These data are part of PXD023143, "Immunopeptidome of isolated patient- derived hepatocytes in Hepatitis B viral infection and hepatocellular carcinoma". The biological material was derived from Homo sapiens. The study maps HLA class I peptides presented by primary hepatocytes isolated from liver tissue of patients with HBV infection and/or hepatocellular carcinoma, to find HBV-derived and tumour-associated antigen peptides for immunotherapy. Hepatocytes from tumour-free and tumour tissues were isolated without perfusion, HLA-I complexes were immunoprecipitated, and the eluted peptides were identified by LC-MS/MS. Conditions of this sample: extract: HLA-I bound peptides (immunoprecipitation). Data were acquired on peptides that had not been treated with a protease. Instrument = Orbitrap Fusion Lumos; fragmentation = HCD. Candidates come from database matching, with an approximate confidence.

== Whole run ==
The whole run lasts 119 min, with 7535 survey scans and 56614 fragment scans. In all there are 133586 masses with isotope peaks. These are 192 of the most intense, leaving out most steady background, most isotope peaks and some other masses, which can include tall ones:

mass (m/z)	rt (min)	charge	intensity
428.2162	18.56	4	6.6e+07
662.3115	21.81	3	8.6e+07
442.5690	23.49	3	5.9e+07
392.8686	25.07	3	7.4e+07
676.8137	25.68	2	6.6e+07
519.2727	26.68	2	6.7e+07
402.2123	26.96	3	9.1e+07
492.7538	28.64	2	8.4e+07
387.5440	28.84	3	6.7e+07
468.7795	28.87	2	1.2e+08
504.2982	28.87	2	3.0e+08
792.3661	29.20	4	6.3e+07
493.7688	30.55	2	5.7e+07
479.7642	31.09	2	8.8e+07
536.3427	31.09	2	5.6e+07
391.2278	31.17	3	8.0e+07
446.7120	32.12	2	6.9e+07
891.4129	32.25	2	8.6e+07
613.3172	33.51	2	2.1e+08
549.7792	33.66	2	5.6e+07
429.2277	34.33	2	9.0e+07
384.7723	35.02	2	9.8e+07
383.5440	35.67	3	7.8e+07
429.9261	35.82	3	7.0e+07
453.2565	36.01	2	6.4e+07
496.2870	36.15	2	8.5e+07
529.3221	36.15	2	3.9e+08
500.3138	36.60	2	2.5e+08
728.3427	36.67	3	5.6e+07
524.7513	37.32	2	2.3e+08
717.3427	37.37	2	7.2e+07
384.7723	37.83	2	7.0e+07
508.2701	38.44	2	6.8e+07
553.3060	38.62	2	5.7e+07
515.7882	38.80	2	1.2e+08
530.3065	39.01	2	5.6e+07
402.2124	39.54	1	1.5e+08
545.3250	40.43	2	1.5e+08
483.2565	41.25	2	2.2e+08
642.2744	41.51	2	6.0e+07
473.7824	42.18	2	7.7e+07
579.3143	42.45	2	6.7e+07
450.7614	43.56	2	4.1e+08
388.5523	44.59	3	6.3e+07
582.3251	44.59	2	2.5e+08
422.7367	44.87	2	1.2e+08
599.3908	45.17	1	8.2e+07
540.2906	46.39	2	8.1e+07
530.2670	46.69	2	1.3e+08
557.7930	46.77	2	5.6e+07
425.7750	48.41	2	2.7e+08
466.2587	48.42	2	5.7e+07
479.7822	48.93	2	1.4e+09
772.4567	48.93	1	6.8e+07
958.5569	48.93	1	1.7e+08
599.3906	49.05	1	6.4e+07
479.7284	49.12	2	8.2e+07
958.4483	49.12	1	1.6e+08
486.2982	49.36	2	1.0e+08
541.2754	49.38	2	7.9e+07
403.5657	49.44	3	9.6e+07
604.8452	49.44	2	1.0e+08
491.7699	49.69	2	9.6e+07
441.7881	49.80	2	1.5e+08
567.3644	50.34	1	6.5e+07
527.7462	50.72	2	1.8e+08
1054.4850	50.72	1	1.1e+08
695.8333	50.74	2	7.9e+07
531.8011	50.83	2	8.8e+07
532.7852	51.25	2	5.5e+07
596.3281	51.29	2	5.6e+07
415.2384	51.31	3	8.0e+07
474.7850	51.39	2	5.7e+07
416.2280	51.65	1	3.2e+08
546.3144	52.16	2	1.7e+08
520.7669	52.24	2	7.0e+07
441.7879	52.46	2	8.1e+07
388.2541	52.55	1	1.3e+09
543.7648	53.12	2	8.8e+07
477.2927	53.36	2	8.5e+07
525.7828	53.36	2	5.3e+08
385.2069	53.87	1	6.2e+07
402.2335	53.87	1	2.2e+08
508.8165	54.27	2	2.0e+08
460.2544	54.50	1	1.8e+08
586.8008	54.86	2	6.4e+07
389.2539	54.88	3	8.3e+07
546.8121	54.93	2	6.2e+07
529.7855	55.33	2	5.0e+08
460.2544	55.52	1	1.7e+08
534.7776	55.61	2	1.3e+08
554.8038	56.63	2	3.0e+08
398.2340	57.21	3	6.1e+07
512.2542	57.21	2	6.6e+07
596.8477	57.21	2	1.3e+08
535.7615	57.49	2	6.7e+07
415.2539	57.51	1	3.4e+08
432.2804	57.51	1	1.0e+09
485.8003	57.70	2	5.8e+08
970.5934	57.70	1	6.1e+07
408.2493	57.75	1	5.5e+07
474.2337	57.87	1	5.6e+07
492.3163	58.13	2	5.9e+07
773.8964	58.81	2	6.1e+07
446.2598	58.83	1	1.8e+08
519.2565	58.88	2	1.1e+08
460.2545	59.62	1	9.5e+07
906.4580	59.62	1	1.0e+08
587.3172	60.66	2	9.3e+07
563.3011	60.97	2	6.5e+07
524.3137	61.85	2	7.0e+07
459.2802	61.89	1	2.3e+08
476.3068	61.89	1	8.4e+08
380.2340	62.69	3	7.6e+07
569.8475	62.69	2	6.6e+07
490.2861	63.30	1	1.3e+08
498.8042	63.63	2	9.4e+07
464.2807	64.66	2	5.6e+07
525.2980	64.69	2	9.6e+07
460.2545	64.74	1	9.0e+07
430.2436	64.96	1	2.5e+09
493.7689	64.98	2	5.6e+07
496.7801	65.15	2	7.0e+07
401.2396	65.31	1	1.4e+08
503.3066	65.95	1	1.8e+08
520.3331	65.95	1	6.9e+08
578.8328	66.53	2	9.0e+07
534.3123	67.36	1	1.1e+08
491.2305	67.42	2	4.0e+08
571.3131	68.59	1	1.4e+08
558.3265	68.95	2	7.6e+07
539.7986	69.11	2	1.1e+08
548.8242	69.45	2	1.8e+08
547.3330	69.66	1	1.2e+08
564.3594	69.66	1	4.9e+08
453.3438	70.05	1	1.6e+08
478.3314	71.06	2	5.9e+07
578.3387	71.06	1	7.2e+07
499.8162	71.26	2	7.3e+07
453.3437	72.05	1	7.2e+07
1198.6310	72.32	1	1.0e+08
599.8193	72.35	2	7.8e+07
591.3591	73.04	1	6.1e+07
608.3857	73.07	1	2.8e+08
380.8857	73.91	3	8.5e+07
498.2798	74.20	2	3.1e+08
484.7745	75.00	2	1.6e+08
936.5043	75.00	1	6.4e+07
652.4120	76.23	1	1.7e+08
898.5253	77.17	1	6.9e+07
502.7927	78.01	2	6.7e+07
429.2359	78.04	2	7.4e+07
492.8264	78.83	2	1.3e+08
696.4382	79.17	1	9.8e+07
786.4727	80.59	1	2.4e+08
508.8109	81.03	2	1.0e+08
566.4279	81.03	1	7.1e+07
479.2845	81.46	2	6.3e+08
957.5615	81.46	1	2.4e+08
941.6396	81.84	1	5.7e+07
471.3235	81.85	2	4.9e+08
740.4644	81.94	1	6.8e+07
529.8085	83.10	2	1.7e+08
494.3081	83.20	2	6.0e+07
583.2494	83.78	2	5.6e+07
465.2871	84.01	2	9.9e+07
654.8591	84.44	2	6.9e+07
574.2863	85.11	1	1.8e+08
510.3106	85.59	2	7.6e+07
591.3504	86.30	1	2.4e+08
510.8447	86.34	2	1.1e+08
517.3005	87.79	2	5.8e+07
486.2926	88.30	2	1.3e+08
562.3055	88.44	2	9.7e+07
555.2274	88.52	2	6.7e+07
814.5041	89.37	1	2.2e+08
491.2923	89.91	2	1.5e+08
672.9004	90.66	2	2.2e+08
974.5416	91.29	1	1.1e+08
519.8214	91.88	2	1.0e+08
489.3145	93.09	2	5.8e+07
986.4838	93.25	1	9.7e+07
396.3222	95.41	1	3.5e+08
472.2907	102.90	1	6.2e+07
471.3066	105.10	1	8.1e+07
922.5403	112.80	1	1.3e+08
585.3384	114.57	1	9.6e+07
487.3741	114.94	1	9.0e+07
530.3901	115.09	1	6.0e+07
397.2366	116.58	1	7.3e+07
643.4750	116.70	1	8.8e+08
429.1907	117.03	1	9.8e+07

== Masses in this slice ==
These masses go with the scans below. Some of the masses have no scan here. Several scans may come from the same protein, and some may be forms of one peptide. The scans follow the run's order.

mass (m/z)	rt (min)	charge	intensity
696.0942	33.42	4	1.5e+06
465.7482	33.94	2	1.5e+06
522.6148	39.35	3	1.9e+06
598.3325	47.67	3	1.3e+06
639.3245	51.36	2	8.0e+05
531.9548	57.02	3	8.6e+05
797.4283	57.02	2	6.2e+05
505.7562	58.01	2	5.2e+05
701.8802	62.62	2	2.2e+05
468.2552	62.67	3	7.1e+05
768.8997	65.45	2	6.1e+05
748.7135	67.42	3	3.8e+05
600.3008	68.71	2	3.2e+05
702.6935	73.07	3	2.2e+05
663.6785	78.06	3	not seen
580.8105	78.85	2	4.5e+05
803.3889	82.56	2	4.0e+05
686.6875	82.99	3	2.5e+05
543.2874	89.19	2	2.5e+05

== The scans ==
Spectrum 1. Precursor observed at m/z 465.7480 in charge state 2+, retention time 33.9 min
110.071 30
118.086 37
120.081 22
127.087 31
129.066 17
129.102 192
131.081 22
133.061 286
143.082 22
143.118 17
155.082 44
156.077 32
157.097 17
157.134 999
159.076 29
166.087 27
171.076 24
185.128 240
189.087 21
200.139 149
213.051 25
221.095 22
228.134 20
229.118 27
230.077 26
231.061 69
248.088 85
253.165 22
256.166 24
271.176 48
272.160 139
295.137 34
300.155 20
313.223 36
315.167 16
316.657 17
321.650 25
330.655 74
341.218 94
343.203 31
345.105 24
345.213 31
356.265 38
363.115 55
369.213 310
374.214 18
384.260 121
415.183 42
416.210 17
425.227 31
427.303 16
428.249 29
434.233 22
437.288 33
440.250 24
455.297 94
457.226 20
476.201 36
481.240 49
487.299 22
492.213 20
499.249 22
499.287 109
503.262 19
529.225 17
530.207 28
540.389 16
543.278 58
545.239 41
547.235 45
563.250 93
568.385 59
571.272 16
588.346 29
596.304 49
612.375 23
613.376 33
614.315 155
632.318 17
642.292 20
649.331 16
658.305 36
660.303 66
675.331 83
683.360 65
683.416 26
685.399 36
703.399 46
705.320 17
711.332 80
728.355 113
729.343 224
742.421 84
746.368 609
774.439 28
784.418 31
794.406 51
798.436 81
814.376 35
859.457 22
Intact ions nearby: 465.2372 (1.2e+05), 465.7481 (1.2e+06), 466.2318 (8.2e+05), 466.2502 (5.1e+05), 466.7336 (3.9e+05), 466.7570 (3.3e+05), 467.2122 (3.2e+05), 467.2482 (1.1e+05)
Fragment ions: y1 +N (133.06), y2 +D (248.09), y3 +D (363.12), y4 +I (476.20), y5 +A (547.24), y6 +K (675.33), y7 +A (746.37), y8 +I (859.46), b2 +AI (185.13), b3 +A (256.17), b4 +K (384.26), b5 +A (455.30), b6 +I (568.39), b7 +D (683.42), b8 +D (798.44), y2-H2O (230.08), y2-NH3 (231.06), y3-H2O (345.11), y5-H2O (529.23), y5-NH3 (530.21), y6-NH3 (658.31), y7-H2O (728.36), y7-NH3 (729.34), b5-H2O (437.29), a2 (157.13), a4 (356.27), a5 (427.30), a6 (540.39), int AK (200.14), int ID (229.12), int AKA (271.18), int AID (300.16), int IAK (313.22), int AIDD (415.18), int KAID (428.25)
Sequence: AIAKAIDDN
How sure: confident, 99%
From: Carbamoyl-phosphate synthase [ammonia], mitochondrial (CPS1, P31327)
Probably mixed in: M[Oxidation]TDKAPPGV/2 at m/z 466.23, with y1 (118.09), y3 (272.16), y4 (369.21), y5 (440.25), b4 (492.21), b5 (563.25), b6 (660.30), y8 (784.42), b8 (814.38)

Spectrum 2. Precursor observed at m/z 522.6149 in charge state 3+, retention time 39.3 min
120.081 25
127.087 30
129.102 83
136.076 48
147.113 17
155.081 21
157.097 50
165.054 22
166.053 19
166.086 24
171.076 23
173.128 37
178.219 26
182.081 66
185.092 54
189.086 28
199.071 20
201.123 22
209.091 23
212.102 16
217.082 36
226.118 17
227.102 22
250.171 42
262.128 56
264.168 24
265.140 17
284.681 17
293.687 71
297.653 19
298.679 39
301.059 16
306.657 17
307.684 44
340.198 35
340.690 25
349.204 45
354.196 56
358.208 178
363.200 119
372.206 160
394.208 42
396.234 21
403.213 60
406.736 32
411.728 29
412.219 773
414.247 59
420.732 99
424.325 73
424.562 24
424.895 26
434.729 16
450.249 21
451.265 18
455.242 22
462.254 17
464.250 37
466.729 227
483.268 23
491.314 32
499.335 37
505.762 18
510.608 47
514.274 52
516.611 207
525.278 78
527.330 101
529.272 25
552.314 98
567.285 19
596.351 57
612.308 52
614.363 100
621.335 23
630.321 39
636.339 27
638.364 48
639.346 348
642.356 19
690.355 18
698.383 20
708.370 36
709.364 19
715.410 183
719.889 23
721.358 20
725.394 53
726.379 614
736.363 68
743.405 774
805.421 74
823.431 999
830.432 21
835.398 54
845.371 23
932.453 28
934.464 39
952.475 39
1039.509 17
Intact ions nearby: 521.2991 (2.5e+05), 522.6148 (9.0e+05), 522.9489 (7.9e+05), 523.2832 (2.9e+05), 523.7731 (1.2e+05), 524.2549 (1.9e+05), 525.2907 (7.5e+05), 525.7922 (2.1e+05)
Fragment ions: y1 +Y (182.08), y3 +RI (451.27), y4 +T (552.31), y5 +S (639.35), y6 +S (726.38), y7 +P (823.43), y7 2+ (412.22), y8 +E (952.48), y9 +S (1039.51), b3 +RKE (414.25), b4 +L (527.33), b4 2+ (264.17), b5 +S (614.36), b5 2+ (307.68), b6 +E (743.41), b6 2+ (372.21), b7 2+ +P (420.73), b8 2+ +S (464.25), b11 2+ +STR (636.34), y5-H2O (621.34), y6-H2O (708.37), y7-H2O (805.42), y7-H2O 2+ (403.21), y8-H2O (934.46), b3-H2O (396.23), b5-H2O (596.35), b5-H2O 2+ (298.68), b6-H2O (725.39), b6-H2O 2+ (363.20), b7-H2O 2+ (411.73), b8-H2O 2+ (455.24), a4 (499.34), a6 (715.41), precursor-H2O 3+ (516.61), int PS-CO (157.10), int ST-H2O (171.08), int LS-CO (173.13), int PS (185.09), int ST (189.09), int SE-H2O (199.07), int LS (201.12), int EP-H2O (209.09), int SE (217.08), int EP (227.10), int PSSTR (529.27), int PSSTRI (642.36), immonium Y (136.08)
Sequence: RKELSEPSSTRIY
How sure: confident, 99%
From: Carbamoyl-phosphate synthase [ammonia], mitochondrial (CPS1, P31327)

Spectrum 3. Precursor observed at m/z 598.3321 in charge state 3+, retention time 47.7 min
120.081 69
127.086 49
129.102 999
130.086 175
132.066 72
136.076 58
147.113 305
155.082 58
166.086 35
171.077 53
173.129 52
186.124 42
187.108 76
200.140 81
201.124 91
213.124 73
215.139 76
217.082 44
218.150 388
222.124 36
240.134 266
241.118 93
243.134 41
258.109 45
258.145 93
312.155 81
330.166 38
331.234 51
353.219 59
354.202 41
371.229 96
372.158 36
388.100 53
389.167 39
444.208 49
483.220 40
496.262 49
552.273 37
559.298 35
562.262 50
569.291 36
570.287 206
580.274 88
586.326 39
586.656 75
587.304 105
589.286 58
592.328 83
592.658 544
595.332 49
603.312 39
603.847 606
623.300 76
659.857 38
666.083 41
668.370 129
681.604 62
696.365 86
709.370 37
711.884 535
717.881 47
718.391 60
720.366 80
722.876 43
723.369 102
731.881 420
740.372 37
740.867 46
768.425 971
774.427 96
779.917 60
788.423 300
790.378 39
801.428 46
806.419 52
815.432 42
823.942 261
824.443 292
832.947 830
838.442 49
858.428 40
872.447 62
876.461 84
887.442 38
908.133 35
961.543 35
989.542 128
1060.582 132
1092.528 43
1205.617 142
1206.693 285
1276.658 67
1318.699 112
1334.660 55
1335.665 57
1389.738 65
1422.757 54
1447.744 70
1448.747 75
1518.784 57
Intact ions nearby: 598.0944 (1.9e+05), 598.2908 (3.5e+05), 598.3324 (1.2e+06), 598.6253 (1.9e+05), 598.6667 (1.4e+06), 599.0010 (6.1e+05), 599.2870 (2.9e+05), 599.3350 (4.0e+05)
Fragment ions: y1 +K (147.11), y2 +A (218.15), y3 +I (331.23), y11 (1206.69), y11 2+ (603.85), y12 2+ +E (668.37), y13 +S (1422.76), y13 2+ (711.88), y14 2+ +L (768.43), y15 2+ +E (832.95), b2 +KE (258.15), b3 +L (371.23), b5 +SE (587.30), b8 +PSS (858.43), b12 2+ (696.37), b13 2+ +A (731.88), b14 2+ +I (788.42), b15 2+ +A (823.94), y1-H2O (129.10), y1-NH3 (130.09), y2-H2O (200.14), y2-NH3 (201.12), y11-NH3 2+ (595.33), y12-NH3 (1318.70), y12-NH3 2+ (659.86), b2-H2O (240.13), b2-NH3 (241.12), b3-H2O (353.22), b3-NH3 (354.20), b5-H2O (569.29), b13-H2O 2+ (722.88), b13-NH3 2+ (723.37), b14-NH3 2+ (779.92), b15-NH3 2+ (815.43), precursor-H2O 3+ (592.33), precursor-NH3 3+ (592.66), int EL-CO (215.14), int SE (217.08), int EL (243.13), int ELS-H2O (312.16), int ELS (330.17), immonium Y (136.08), b15 2+ iso1 (824.44)
Sequence: KELSEPSSTRIYAIAK
How sure: confident, 99%
From: Carbamoyl-phosphate synthase [ammonia], mitochondrial (CPS1, P31327)

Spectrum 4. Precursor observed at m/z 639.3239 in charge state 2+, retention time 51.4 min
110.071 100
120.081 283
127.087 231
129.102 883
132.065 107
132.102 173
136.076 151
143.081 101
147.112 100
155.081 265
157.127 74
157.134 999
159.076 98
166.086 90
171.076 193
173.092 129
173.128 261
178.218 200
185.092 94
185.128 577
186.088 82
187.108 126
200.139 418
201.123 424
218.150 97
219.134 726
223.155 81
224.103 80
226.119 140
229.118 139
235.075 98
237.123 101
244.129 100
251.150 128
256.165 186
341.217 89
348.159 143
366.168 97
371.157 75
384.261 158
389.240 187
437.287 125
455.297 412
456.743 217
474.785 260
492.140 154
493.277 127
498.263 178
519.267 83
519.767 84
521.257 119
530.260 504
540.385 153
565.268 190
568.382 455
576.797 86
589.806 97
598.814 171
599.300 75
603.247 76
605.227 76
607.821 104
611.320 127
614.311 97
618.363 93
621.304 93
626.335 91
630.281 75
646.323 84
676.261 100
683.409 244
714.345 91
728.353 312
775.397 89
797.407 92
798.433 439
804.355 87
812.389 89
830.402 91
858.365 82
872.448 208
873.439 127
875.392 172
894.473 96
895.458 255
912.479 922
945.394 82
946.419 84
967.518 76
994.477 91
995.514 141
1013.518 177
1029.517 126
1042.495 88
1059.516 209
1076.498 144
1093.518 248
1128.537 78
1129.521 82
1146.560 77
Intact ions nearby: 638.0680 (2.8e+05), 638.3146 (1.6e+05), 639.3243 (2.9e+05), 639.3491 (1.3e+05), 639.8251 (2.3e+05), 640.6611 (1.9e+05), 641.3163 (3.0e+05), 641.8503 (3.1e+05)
Compared with scan 1, this peptide measures about 347.15 Da heavier. The peaks in common include that scan's b2, b3, b4, b5, b6, b7 and b8. Moved by the same mass: that scan's y7 to 1093.52 (y10 here).
Fragment ions: y1 +L (132.10), y2 +S (219.13), y3 +M[Oxidation] (366.17), y10 (1093.52), b2 +AI (185.13), b3 +A (256.17), b4 +K (384.26), b5 +A (455.30), b6 +I (568.38), b7 +D (683.41), b8 +D (798.43), b9 +N (912.48), b9 2+ (456.74), b10 +M[Oxidation] (1059.52), b10 2+ (530.26), y2-H2O (201.12), y3-H2O (348.16), y10-CH4SO (1029.52), y10-NH3 (1076.50), b5-H2O (437.29), b9-H2O (894.47), b9-NH3 (895.46), b10-CH4SO (995.51), b10-NH3 (1042.50), b10-H2O 2+ (521.26), b11-H2O (1128.54), b11-NH3 (1129.52), b11-NH3 2+ (565.27), a2 (157.13), a6 (540.39), int AK (200.14), int ID (229.12), int M[Oxidation]S (235.08), int DDNM[Oxidation] (492.14)
Sequence: AIAKAIDDNM[Oxidation]SL
How sure: confident, 99%
From: Carbamoyl-phosphate synthase [ammonia], mitochondrial (CPS1, P31327)

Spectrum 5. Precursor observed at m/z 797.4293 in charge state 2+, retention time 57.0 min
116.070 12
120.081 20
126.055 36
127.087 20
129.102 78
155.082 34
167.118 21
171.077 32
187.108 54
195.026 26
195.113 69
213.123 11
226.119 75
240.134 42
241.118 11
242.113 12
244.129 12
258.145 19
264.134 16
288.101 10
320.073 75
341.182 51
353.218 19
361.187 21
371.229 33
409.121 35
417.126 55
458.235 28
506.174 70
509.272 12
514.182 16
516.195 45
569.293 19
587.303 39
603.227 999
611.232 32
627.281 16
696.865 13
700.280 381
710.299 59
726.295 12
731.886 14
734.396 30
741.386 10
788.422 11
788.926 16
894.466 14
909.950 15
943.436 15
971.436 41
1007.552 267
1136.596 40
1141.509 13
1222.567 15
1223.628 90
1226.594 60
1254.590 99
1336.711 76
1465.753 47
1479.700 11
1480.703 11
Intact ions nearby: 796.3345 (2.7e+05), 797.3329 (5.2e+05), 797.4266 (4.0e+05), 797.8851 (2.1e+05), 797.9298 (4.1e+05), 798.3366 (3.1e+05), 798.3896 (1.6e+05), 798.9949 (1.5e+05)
Relative to scan 3, the neutral mass is about 199.13 Da lighter. Shared peaks include scan 3's b2, b3, b5 and b13 2+. Moved by the same mass: scan 3's y11 to 1007.55 (y9 here), y13 to 1223.63 (y11 here).
Fragment ions: y9 (1007.55), y10 +E (1136.60), y11 +S (1223.63), y12 +L (1336.71), y13 +E (1465.75), b2 +KE (258.15), b3 +L (371.23), b5 +SE (587.30), b13 2+ (731.89), b2-H2O (240.13), b2-NH3 (241.12), b3-H2O (353.22), b5-H2O (569.29), precursor-H2O 2+ (788.42), precursor-H2O 2+ iso1 (788.93)
Sequence: KELSEPSSTRIYAI
How sure: probable, 90%
From: Carbamoyl-phosphate synthase [ammonia], mitochondrial (CPS1, P31327)

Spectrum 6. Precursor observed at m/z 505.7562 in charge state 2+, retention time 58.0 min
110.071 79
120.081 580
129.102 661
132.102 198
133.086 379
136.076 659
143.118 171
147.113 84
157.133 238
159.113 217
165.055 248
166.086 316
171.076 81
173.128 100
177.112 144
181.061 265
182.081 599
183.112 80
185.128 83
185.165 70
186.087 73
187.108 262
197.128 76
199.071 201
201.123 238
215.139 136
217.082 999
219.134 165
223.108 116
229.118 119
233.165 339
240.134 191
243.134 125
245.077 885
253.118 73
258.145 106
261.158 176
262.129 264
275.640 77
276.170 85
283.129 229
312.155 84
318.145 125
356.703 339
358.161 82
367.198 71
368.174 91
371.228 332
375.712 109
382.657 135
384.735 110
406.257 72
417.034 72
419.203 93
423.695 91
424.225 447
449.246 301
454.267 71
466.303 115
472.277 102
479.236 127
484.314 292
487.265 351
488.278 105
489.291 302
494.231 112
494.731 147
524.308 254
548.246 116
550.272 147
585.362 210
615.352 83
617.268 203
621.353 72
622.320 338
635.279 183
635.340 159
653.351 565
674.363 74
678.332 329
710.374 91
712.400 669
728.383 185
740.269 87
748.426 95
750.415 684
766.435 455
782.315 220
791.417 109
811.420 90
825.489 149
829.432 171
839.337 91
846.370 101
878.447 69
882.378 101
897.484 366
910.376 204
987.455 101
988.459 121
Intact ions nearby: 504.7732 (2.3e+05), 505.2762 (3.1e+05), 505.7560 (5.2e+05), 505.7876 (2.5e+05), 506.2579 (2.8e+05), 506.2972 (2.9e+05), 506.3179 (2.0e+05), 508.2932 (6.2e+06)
Fragment ions: y1 +Y (182.08), y2 +T (283.13), y4 +KL (524.31), y5 +E (653.35), y6 +I (766.44), b2 +DE (245.08), b3 +I (358.16), b6 +EKL (728.38), b7 +T (829.43), y5-H2O (635.34), y6-H2O (748.43), y7-NH3 (878.45), b6-H2O (710.37), b7-H2O (811.42), a2 (217.08), int IEK (371.23), int EKLT (472.28), int IEKL (484.31), immonium Y (136.08)
Sequence: DEIEKLTY
How sure: confident, 99%
From: Carbamoyl-phosphate synthase [ammonia], mitochondrial (CPS1, P31327)

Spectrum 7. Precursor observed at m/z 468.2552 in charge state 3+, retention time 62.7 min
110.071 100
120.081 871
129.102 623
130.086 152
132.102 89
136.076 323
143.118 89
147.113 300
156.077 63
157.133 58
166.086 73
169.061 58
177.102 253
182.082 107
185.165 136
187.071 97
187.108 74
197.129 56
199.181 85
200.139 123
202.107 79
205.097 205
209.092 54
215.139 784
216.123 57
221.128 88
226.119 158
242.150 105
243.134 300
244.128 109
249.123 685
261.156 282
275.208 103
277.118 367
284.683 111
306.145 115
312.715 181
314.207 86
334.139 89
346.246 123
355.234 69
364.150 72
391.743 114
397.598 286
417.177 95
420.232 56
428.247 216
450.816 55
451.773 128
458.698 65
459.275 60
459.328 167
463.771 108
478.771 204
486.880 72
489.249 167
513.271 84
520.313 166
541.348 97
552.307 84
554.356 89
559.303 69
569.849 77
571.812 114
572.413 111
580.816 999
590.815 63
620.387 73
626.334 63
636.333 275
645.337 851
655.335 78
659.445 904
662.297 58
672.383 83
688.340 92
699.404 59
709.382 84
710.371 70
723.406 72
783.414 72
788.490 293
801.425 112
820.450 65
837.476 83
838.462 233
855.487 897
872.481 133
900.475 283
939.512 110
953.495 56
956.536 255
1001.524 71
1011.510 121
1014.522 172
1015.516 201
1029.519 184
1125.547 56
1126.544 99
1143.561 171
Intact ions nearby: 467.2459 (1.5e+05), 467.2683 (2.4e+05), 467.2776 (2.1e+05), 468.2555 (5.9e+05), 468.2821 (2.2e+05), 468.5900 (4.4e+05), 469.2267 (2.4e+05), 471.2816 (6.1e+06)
Fragment ions: y1 +K (147.11), y2 +N (261.16), y4 +PM (489.25), y7 +PRL (855.49), y7 2+ (428.25), y8 +T (956.54), y8 2+ (478.77), y9 2+ +F (552.31), y10 2+ +G (580.82), b2 +IE (243.13), b7 (801.43), y1-H2O (129.10), y1-NH3 (130.09), y2-NH3 (244.13), y7-NH3 (838.46), y8-NH3 (939.51), y11-H2O 2+ (636.33), b7-H2O (783.41), a2 (215.14), int EG-H2O (169.06), int GF-CO (177.10), int EG (187.07), int GF (205.10), int FT-CO (221.13), int FT (249.12), int GFT (306.15), int EGF (334.14), int PRLPMN (709.38), immonium F (120.08)
Sequence: IEGFTPRLPMNK
How sure: confident, 99%
From: Carbamoyl-phosphate synthase [ammonia], mitochondrial (CPS1, P31327)

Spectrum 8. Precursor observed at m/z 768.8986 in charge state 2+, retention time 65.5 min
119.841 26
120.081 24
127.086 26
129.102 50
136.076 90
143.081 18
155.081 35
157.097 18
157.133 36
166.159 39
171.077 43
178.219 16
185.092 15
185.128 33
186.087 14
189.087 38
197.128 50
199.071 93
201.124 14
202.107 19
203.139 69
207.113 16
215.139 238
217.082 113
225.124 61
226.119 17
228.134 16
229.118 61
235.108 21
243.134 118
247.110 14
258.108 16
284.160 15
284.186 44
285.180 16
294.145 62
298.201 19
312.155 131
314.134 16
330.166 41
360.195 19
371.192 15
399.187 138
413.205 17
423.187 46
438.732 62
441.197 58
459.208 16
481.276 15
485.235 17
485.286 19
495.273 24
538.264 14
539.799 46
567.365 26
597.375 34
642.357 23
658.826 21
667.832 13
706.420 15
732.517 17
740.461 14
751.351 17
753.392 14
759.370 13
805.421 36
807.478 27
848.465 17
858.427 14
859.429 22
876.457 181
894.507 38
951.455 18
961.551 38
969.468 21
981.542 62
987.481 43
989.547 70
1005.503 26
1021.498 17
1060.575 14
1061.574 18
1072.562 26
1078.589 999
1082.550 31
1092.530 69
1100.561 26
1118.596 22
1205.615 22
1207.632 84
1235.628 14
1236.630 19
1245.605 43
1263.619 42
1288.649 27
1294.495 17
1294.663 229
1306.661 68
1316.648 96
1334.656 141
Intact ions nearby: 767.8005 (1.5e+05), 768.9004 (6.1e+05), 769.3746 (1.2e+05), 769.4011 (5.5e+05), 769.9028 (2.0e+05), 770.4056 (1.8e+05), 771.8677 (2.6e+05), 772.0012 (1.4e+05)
Fragment ions: y2 +IA (203.14), y6 (706.42), y7 +T (807.48), y8 +S (894.51), y9 +S (981.54), y10 +P (1078.59), y10 2+ (539.80), y11 +E (1207.63), y12 +S (1294.66), b2 +EL (243.13), b3 +S (330.17), b4 +E (459.21), b9 (987.48), b10 +I (1100.56), b11 +Y (1263.62), b12 +A (1334.66), b12 2+ (667.83), y2-H2O (185.13), y10-H2O (1060.58), b2-H2O (225.12), b3-H2O (312.16), b4-H2O (441.20), b9-H2O (969.47), b9-H2O 2+ (485.24), b10-H2O (1082.55), b11-H2O (1245.61), b12-H2O (1316.65), b12-H2O 2+ (658.83), a2 (215.14), a10 (1072.56), a11 (1235.63), a12 (1306.66), int PS-CO (157.10), int ST-H2O (171.08), int PS (185.09), int ST (189.09), int SE-H2O (199.07), int LS (201.12), int YA-CO (207.11), int SE (217.08), int YA (235.11), int SEP (314.13), int PSSTRI (642.36), immonium Y (136.08), a11 iso1 (1236.63)
Sequence: ELSEPSSTRIYAIA
How sure: confident, 99%
From: Carbamoyl-phosphate synthase [ammonia], mitochondrial (CPS1, P31327)

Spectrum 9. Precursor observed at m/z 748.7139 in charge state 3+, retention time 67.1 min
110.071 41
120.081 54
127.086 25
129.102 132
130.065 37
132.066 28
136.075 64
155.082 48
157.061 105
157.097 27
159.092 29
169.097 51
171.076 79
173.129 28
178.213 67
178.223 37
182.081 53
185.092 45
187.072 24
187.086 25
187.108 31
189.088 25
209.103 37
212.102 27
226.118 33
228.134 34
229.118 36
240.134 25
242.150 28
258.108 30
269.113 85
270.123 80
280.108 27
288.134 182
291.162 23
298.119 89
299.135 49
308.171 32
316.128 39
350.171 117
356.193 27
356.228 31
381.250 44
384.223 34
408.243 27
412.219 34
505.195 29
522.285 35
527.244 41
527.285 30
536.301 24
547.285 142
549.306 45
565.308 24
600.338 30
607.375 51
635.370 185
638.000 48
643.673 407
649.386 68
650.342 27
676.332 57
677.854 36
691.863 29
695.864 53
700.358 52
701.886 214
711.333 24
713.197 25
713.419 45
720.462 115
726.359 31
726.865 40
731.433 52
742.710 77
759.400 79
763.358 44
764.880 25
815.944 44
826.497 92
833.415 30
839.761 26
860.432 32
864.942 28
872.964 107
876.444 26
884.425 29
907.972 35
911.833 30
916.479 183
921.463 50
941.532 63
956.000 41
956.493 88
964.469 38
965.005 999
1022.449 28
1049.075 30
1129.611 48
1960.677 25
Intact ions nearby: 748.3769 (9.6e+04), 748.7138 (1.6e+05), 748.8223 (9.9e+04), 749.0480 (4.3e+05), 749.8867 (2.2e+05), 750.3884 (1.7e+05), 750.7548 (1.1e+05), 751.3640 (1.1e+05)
Fragment ions: y5 (547.29), y6 +E (676.33), y7 +S (763.36), y8 +L (876.44), y12 2+ (701.89), y13 2+ +D (759.40), y14 2+ +L (815.94), y15 2+ +N (872.96), y16 2+ +S (916.48), y17 2+ +P (965.01), y17 3+ (643.67), b2 +EW (316.13), y16-NH3 2+ (907.97), y17-H2O 2+ (956.00), y17-NH3 2+ (956.49), b2-H2O (298.12), a2 (288.13), precursor-H2O 3+ (742.71), int PSN (299.14), int PSNL (412.22), int PSNLD (527.24), immonium W (159.09)
Sequence: EWPSNLDLRKELSEPSSTR
How sure: confident, 99%
From: Carbamoyl-phosphate synthase [ammonia], mitochondrial (CPS1, P31327)

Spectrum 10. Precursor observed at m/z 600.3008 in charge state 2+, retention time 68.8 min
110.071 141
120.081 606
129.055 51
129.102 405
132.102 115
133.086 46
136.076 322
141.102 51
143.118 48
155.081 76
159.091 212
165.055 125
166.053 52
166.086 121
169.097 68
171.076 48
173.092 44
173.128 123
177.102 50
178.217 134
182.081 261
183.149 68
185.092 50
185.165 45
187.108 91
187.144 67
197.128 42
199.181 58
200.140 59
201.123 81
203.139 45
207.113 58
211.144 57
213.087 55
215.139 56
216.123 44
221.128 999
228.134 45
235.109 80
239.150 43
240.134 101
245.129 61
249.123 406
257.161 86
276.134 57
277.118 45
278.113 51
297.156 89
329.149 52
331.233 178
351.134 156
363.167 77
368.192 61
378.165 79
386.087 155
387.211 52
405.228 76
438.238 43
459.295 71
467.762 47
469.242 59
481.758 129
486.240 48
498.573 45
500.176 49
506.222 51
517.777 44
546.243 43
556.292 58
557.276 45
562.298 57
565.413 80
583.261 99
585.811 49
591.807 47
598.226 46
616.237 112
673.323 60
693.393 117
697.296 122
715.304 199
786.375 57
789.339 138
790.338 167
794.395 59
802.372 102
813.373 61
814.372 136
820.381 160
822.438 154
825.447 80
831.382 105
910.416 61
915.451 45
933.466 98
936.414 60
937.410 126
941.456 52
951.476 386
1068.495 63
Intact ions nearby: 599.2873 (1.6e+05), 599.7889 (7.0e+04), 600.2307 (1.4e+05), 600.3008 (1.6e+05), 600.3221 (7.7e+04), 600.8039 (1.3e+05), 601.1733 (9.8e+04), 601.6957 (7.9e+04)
Fragment ions: y1 +L (132.10), y2 +A (203.14), y3 +K (331.23), y4 +Q (459.30), y6 +SF (693.39), y7 +E (822.44), y8 +E (951.48), b2 +TF (249.12), b3 +E (378.17), b9 (1068.50), y8-H2O (933.47), a2 (221.13), int SFQ (363.17), immonium F (120.08)
Sequence: TFEESFQKAL
How sure: confident, 99%
From: Carbamoyl-phosphate synthase [ammonia], mitochondrial (CPS1, P31327)

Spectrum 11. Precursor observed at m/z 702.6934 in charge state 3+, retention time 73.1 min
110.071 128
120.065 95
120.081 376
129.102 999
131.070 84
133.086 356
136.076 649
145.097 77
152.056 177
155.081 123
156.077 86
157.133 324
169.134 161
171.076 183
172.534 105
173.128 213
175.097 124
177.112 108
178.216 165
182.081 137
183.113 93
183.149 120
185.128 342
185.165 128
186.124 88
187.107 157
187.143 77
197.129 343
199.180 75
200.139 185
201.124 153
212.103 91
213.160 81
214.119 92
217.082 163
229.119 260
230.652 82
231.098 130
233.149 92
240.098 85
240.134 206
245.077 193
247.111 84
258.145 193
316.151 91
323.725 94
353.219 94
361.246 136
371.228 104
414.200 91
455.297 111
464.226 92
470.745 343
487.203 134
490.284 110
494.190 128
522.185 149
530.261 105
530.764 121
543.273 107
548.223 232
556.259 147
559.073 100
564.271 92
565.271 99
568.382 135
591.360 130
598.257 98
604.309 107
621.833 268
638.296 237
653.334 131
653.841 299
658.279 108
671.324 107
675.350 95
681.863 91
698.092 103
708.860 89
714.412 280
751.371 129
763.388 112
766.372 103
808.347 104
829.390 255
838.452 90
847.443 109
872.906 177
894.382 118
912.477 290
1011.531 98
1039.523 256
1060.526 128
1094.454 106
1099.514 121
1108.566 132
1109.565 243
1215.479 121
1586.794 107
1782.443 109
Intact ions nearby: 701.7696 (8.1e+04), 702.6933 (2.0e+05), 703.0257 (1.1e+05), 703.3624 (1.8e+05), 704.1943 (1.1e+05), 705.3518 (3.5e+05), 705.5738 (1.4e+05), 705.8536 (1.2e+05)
Relative to scan 4, the neutral mass is about 828.43 Da heavier. Shared peaks include scan 4's b2, b5, b6, b9 and b10 2+.
Fragment ions: y1 +T (120.07), y2 +L (233.15), y3 +K (361.25), y4 +E (490.28), y7 +DEI (847.44), b2 +AI (185.13), b5 +AKA (455.30), b6 +I (568.38), b9 +DDN (912.48), b10 2+ +M[Oxidation] (530.26), a2 (157.13), b10 2+ iso1 (530.76)
Sequence: AIAKAIDDNM[Oxidation]SLDEIEKLT
How sure: probable, 90%
From: Carbamoyl-phosphate synthase [ammonia], mitochondrial (CPS1, P31327)

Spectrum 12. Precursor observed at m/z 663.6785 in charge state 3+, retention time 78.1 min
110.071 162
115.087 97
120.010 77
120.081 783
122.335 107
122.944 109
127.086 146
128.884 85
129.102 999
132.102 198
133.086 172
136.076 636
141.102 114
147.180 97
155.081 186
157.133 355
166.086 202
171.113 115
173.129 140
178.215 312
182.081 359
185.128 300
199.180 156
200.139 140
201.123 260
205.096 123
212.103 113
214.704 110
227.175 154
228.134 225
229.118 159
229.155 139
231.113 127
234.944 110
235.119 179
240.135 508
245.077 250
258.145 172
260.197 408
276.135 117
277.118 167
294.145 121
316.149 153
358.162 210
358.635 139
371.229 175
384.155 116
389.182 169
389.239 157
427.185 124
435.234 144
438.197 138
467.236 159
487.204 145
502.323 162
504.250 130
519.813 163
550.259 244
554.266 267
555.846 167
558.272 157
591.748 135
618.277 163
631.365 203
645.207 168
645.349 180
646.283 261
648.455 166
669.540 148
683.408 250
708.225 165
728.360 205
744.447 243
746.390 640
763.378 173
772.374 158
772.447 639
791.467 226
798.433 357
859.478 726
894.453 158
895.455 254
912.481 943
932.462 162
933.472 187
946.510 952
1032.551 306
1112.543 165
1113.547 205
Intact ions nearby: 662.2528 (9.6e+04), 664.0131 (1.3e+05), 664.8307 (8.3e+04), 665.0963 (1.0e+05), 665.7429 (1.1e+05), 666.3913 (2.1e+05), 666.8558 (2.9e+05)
Compared with scan 1, the neutral mass is about 1058.53 Da heavier. Shared peaks include that scan's b2, b7 and b8.
Fragment ions: y1 +L (132.10), y2 +K (260.20), y3 +E (389.24), y4 +I (502.32), y5 +E (631.37), y6 +D (746.39), y7 +L (859.48), y8 +S (946.51), b2 +AI (185.13), b7 (683.41), b8 +D (798.43), b9 +N (912.48), y3-H2O (371.23), b9-NH3 (895.46), b11-H2O (1112.54), a2 (157.13), int SLD (316.15), int LDE (358.16), int DEIE (487.20), b11-H2O iso1 (1113.55)
Sequence: AIAKAIDDNMSLDEIEKL
How sure: confident, 99%
From: Carbamoyl-phosphate synthase [ammonia], mitochondrial (CPS1, P31327)

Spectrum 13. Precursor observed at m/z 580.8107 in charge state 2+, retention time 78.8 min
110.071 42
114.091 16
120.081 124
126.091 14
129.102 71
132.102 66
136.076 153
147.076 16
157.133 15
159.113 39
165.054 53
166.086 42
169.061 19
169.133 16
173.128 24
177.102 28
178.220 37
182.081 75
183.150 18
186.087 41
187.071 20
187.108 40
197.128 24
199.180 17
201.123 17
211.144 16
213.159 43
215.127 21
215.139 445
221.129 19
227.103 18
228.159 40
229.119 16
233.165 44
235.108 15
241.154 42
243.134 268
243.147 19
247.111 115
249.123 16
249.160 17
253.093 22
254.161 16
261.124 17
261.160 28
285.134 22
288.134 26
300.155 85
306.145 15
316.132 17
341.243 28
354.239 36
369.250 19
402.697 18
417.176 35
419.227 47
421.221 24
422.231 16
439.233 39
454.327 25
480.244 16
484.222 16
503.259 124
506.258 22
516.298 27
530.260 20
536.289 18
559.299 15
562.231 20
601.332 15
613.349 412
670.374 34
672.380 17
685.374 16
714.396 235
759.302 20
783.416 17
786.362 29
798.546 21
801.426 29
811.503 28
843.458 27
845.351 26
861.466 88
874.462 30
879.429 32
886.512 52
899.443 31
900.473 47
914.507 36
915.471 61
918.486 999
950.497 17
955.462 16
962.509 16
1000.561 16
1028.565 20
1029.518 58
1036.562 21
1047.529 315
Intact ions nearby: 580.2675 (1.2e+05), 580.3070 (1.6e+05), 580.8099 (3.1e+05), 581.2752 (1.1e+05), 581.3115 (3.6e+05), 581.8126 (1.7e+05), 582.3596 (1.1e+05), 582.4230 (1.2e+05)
Compared with scan 7, the neutral mass is about 242.14 Da lighter. The peaks in common include scan 7's b2 and b7. Moved by the same mass: scan 7's y4 to 247.11 (y2 here), y7 to 613.35 (y5 here), y8 to 714.40 (y6 here).
Fragment ions: y2 +PM (247.11), y4 +RL (516.30), y5 +P (613.35), y6 +T (714.40), y7 +F (861.47), y8 +G (918.49), y9 +E (1047.53), b2 +IE (243.13), b3 +G (300.16), b7 (801.43), b8 +L (914.51), y7-H2O (843.46), y7-H2O 2+ (422.23), y8-H2O (900.47), y9-H2O (1029.52), b5-H2O (530.26), b7-H2O (783.42), a2 (215.14), a8 (886.51), int EG-H2O (169.06), int LP-CO (183.15), int EG (187.07), int LP (211.14), int FT-CO (221.13), int FT (249.12), int PR (254.16), int GFT-H2O (288.13), int GFT (306.15), immonium F (120.08)
Sequence: IEGFTPRLPM
How sure: confident, 99%
From: Carbamoyl-phosphate synthase [ammonia], mitochondrial (CPS1, P31327)

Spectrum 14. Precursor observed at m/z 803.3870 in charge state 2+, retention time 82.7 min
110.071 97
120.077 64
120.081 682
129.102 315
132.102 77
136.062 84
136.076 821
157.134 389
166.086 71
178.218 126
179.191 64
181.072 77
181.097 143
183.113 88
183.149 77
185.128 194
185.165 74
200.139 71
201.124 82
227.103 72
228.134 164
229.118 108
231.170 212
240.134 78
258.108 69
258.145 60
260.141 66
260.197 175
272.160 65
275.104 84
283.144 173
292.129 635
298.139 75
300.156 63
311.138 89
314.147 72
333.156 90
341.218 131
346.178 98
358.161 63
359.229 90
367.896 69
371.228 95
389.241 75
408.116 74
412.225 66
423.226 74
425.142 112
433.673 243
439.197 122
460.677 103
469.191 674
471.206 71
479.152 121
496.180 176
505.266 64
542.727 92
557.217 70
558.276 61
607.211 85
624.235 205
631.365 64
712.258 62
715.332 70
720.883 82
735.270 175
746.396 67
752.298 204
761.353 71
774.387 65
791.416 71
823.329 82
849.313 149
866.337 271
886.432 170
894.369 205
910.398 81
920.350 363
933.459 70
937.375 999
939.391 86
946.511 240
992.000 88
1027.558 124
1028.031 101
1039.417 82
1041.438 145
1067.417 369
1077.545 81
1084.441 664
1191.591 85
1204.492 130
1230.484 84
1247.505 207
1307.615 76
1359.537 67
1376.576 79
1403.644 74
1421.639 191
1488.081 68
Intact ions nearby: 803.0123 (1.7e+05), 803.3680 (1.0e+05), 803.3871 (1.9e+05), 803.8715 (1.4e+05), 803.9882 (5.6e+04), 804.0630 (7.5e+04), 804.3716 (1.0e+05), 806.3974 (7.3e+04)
Against scan 12, the neutral mass is about 383.25 Da lighter. Shared peaks include scan 12's b2, y1, y2, y3, y5, y6 and y8. Shifted by that mass: scan 12's b7 to 300.16 (b3 here).
Fragment ions: y1 +L (132.10), y2 +K (260.20), y3 +E (389.24), y5 +EI (631.37), y6 +D (746.40), y8 +SL (946.51), y9 +M (1077.55), y10 +N (1191.59), y12 +DD (1421.64), b2 +AI (185.13), b3 +D (300.16), y3-H2O (371.23), y12-H2O (1403.64), a2 (157.13), a3 (272.16)
Sequence: AIDDNMSLDEIEKL
How sure: probable, 90%
From: Carbamoyl-phosphate synthase [ammonia], mitochondrial (CPS1, P31327)

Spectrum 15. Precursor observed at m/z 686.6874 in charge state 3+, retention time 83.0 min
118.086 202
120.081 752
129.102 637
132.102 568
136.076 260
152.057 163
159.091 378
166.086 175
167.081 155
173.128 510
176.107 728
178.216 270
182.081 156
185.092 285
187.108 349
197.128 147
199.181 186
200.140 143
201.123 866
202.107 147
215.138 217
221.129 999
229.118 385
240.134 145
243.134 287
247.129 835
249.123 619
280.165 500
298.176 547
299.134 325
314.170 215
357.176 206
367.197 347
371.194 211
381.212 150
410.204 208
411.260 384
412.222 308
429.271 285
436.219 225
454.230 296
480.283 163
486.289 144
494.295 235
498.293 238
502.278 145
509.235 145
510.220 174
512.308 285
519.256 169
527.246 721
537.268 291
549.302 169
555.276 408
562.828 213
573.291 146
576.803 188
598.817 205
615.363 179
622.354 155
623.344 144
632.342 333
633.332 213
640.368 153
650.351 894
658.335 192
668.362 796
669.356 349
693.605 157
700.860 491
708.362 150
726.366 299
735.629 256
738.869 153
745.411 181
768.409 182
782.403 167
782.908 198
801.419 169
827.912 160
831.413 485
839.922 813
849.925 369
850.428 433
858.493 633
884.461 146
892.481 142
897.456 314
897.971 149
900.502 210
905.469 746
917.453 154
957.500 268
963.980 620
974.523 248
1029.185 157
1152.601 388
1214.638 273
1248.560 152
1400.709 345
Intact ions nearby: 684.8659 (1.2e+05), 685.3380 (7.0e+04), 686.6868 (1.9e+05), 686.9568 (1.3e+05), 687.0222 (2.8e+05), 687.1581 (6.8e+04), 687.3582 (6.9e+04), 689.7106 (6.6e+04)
Fragment ions: y1 +L (132.10), y2 +D (247.13), y6 (658.34), y15 2+ (905.47), b2 +FT (249.12), b4 +PR (502.28), b5 +L (615.36), b8 +PMN (957.50), b10 +KE (1214.64), b11 +W (1400.71), b11 2+ (700.86), b14 2+ +PSN (849.93), b16 2+ +LD (963.98), y2-H2O (229.12), b10-H2O 2+ (598.82), b15-H2O 2+ (897.46), a2 (221.13), int PSN (299.13), int PSNL (412.22), int PSNLD (527.25), immonium F (120.08), immonium W (159.09), b14 2+ iso1 (850.43)
Sequence: FTPRLPMNKEWPSNLDL
How sure: confident, 99%
From: Carbamoyl-phosphate synthase [ammonia], mitochondrial (CPS1, P31327)

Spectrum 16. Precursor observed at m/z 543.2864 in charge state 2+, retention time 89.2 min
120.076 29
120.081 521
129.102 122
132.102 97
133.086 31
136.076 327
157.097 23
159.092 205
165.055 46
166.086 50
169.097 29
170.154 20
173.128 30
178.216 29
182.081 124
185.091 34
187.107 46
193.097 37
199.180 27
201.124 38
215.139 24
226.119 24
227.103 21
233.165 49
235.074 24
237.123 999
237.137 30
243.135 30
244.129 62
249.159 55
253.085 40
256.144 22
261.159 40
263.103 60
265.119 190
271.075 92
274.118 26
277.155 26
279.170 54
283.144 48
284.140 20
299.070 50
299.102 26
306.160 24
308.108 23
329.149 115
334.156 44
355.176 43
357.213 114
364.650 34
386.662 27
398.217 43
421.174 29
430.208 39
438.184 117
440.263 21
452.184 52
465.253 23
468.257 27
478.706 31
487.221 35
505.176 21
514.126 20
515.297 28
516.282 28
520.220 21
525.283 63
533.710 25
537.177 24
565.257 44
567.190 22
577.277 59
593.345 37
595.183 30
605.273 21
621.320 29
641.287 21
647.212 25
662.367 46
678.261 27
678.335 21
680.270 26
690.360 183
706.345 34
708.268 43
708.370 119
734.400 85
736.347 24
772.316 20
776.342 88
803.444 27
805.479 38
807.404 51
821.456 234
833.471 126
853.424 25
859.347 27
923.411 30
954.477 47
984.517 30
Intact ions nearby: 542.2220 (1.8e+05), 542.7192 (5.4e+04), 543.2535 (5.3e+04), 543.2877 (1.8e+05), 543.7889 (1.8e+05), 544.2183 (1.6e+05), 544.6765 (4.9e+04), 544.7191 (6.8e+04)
Fragment ions: y1 +L (132.10), y2 +F (279.17), y3 +W (465.25), y4 +K (593.35), y5 +D (708.37), y6 +I (821.46), y7 +Y (984.52), b2 +TY (265.12), b5 +IDK (621.32), b6 +W (807.40), b7 +F (954.48), y2-H2O (261.16), y5-H2O (690.36), y6-H2O (803.44), a2 (237.12), int DK (244.13), int YI-CO (249.16), int YI (277.16), int WF-CO (306.16), int WF (334.16), int IDK (357.21), int DKW (430.21), int DKWF (577.28), immonium F (120.08), immonium Y (136.08), immonium W (159.09)
Sequence: TYIDKWFL
How sure: confident, 99%
From: Carbamoyl-phosphate synthase [ammonia], mitochondrial (CPS1, P31327)

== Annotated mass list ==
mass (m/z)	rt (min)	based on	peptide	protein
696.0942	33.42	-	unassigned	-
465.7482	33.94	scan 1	AIAKAIDDN	CPS1
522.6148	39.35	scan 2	RKELSEPSSTRIY	CPS1
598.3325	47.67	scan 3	KELSEPSSTRIYAIAK	CPS1
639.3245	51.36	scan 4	AIAKAIDDNM[Oxidation]SL	CPS1
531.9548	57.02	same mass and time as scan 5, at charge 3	KELSEPSSTRIYAI	CPS1
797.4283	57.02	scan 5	KELSEPSSTRIYAI	CPS1
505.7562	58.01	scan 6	DEIEKLTY	CPS1
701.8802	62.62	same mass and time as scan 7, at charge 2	IEGFTPRLPMNK	CPS1
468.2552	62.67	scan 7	IEGFTPRLPMNK	CPS1
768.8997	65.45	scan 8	ELSEPSSTRIYAIA	CPS1
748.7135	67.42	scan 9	EWPSNLDLRKELSEPSSTR	CPS1
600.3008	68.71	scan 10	TFEESFQKAL	CPS1
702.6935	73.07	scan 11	AIAKAIDDNM[Oxidation]SLDEIEKLT	CPS1
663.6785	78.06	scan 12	AIAKAIDDNMSLDEIEKL	CPS1
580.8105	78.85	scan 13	IEGFTPRLPM	CPS1
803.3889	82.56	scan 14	AIDDNMSLDEIEKL	CPS1
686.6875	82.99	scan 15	FTPRLPMNKEWPSNLDL	CPS1
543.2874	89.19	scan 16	TYIDKWFL	CPS1

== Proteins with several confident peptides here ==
- Scans 1, 2, 3, 4, 5, 6, 7, 8, 9, 10, 11, 12, 13, 14, 15 and 16: 16 peptides of Carbamoyl-phosphate synthase [ammonia], mitochondrial (CPS1, P31327). These scans cover residues 804-813 and 820-878 of its 1500 residues.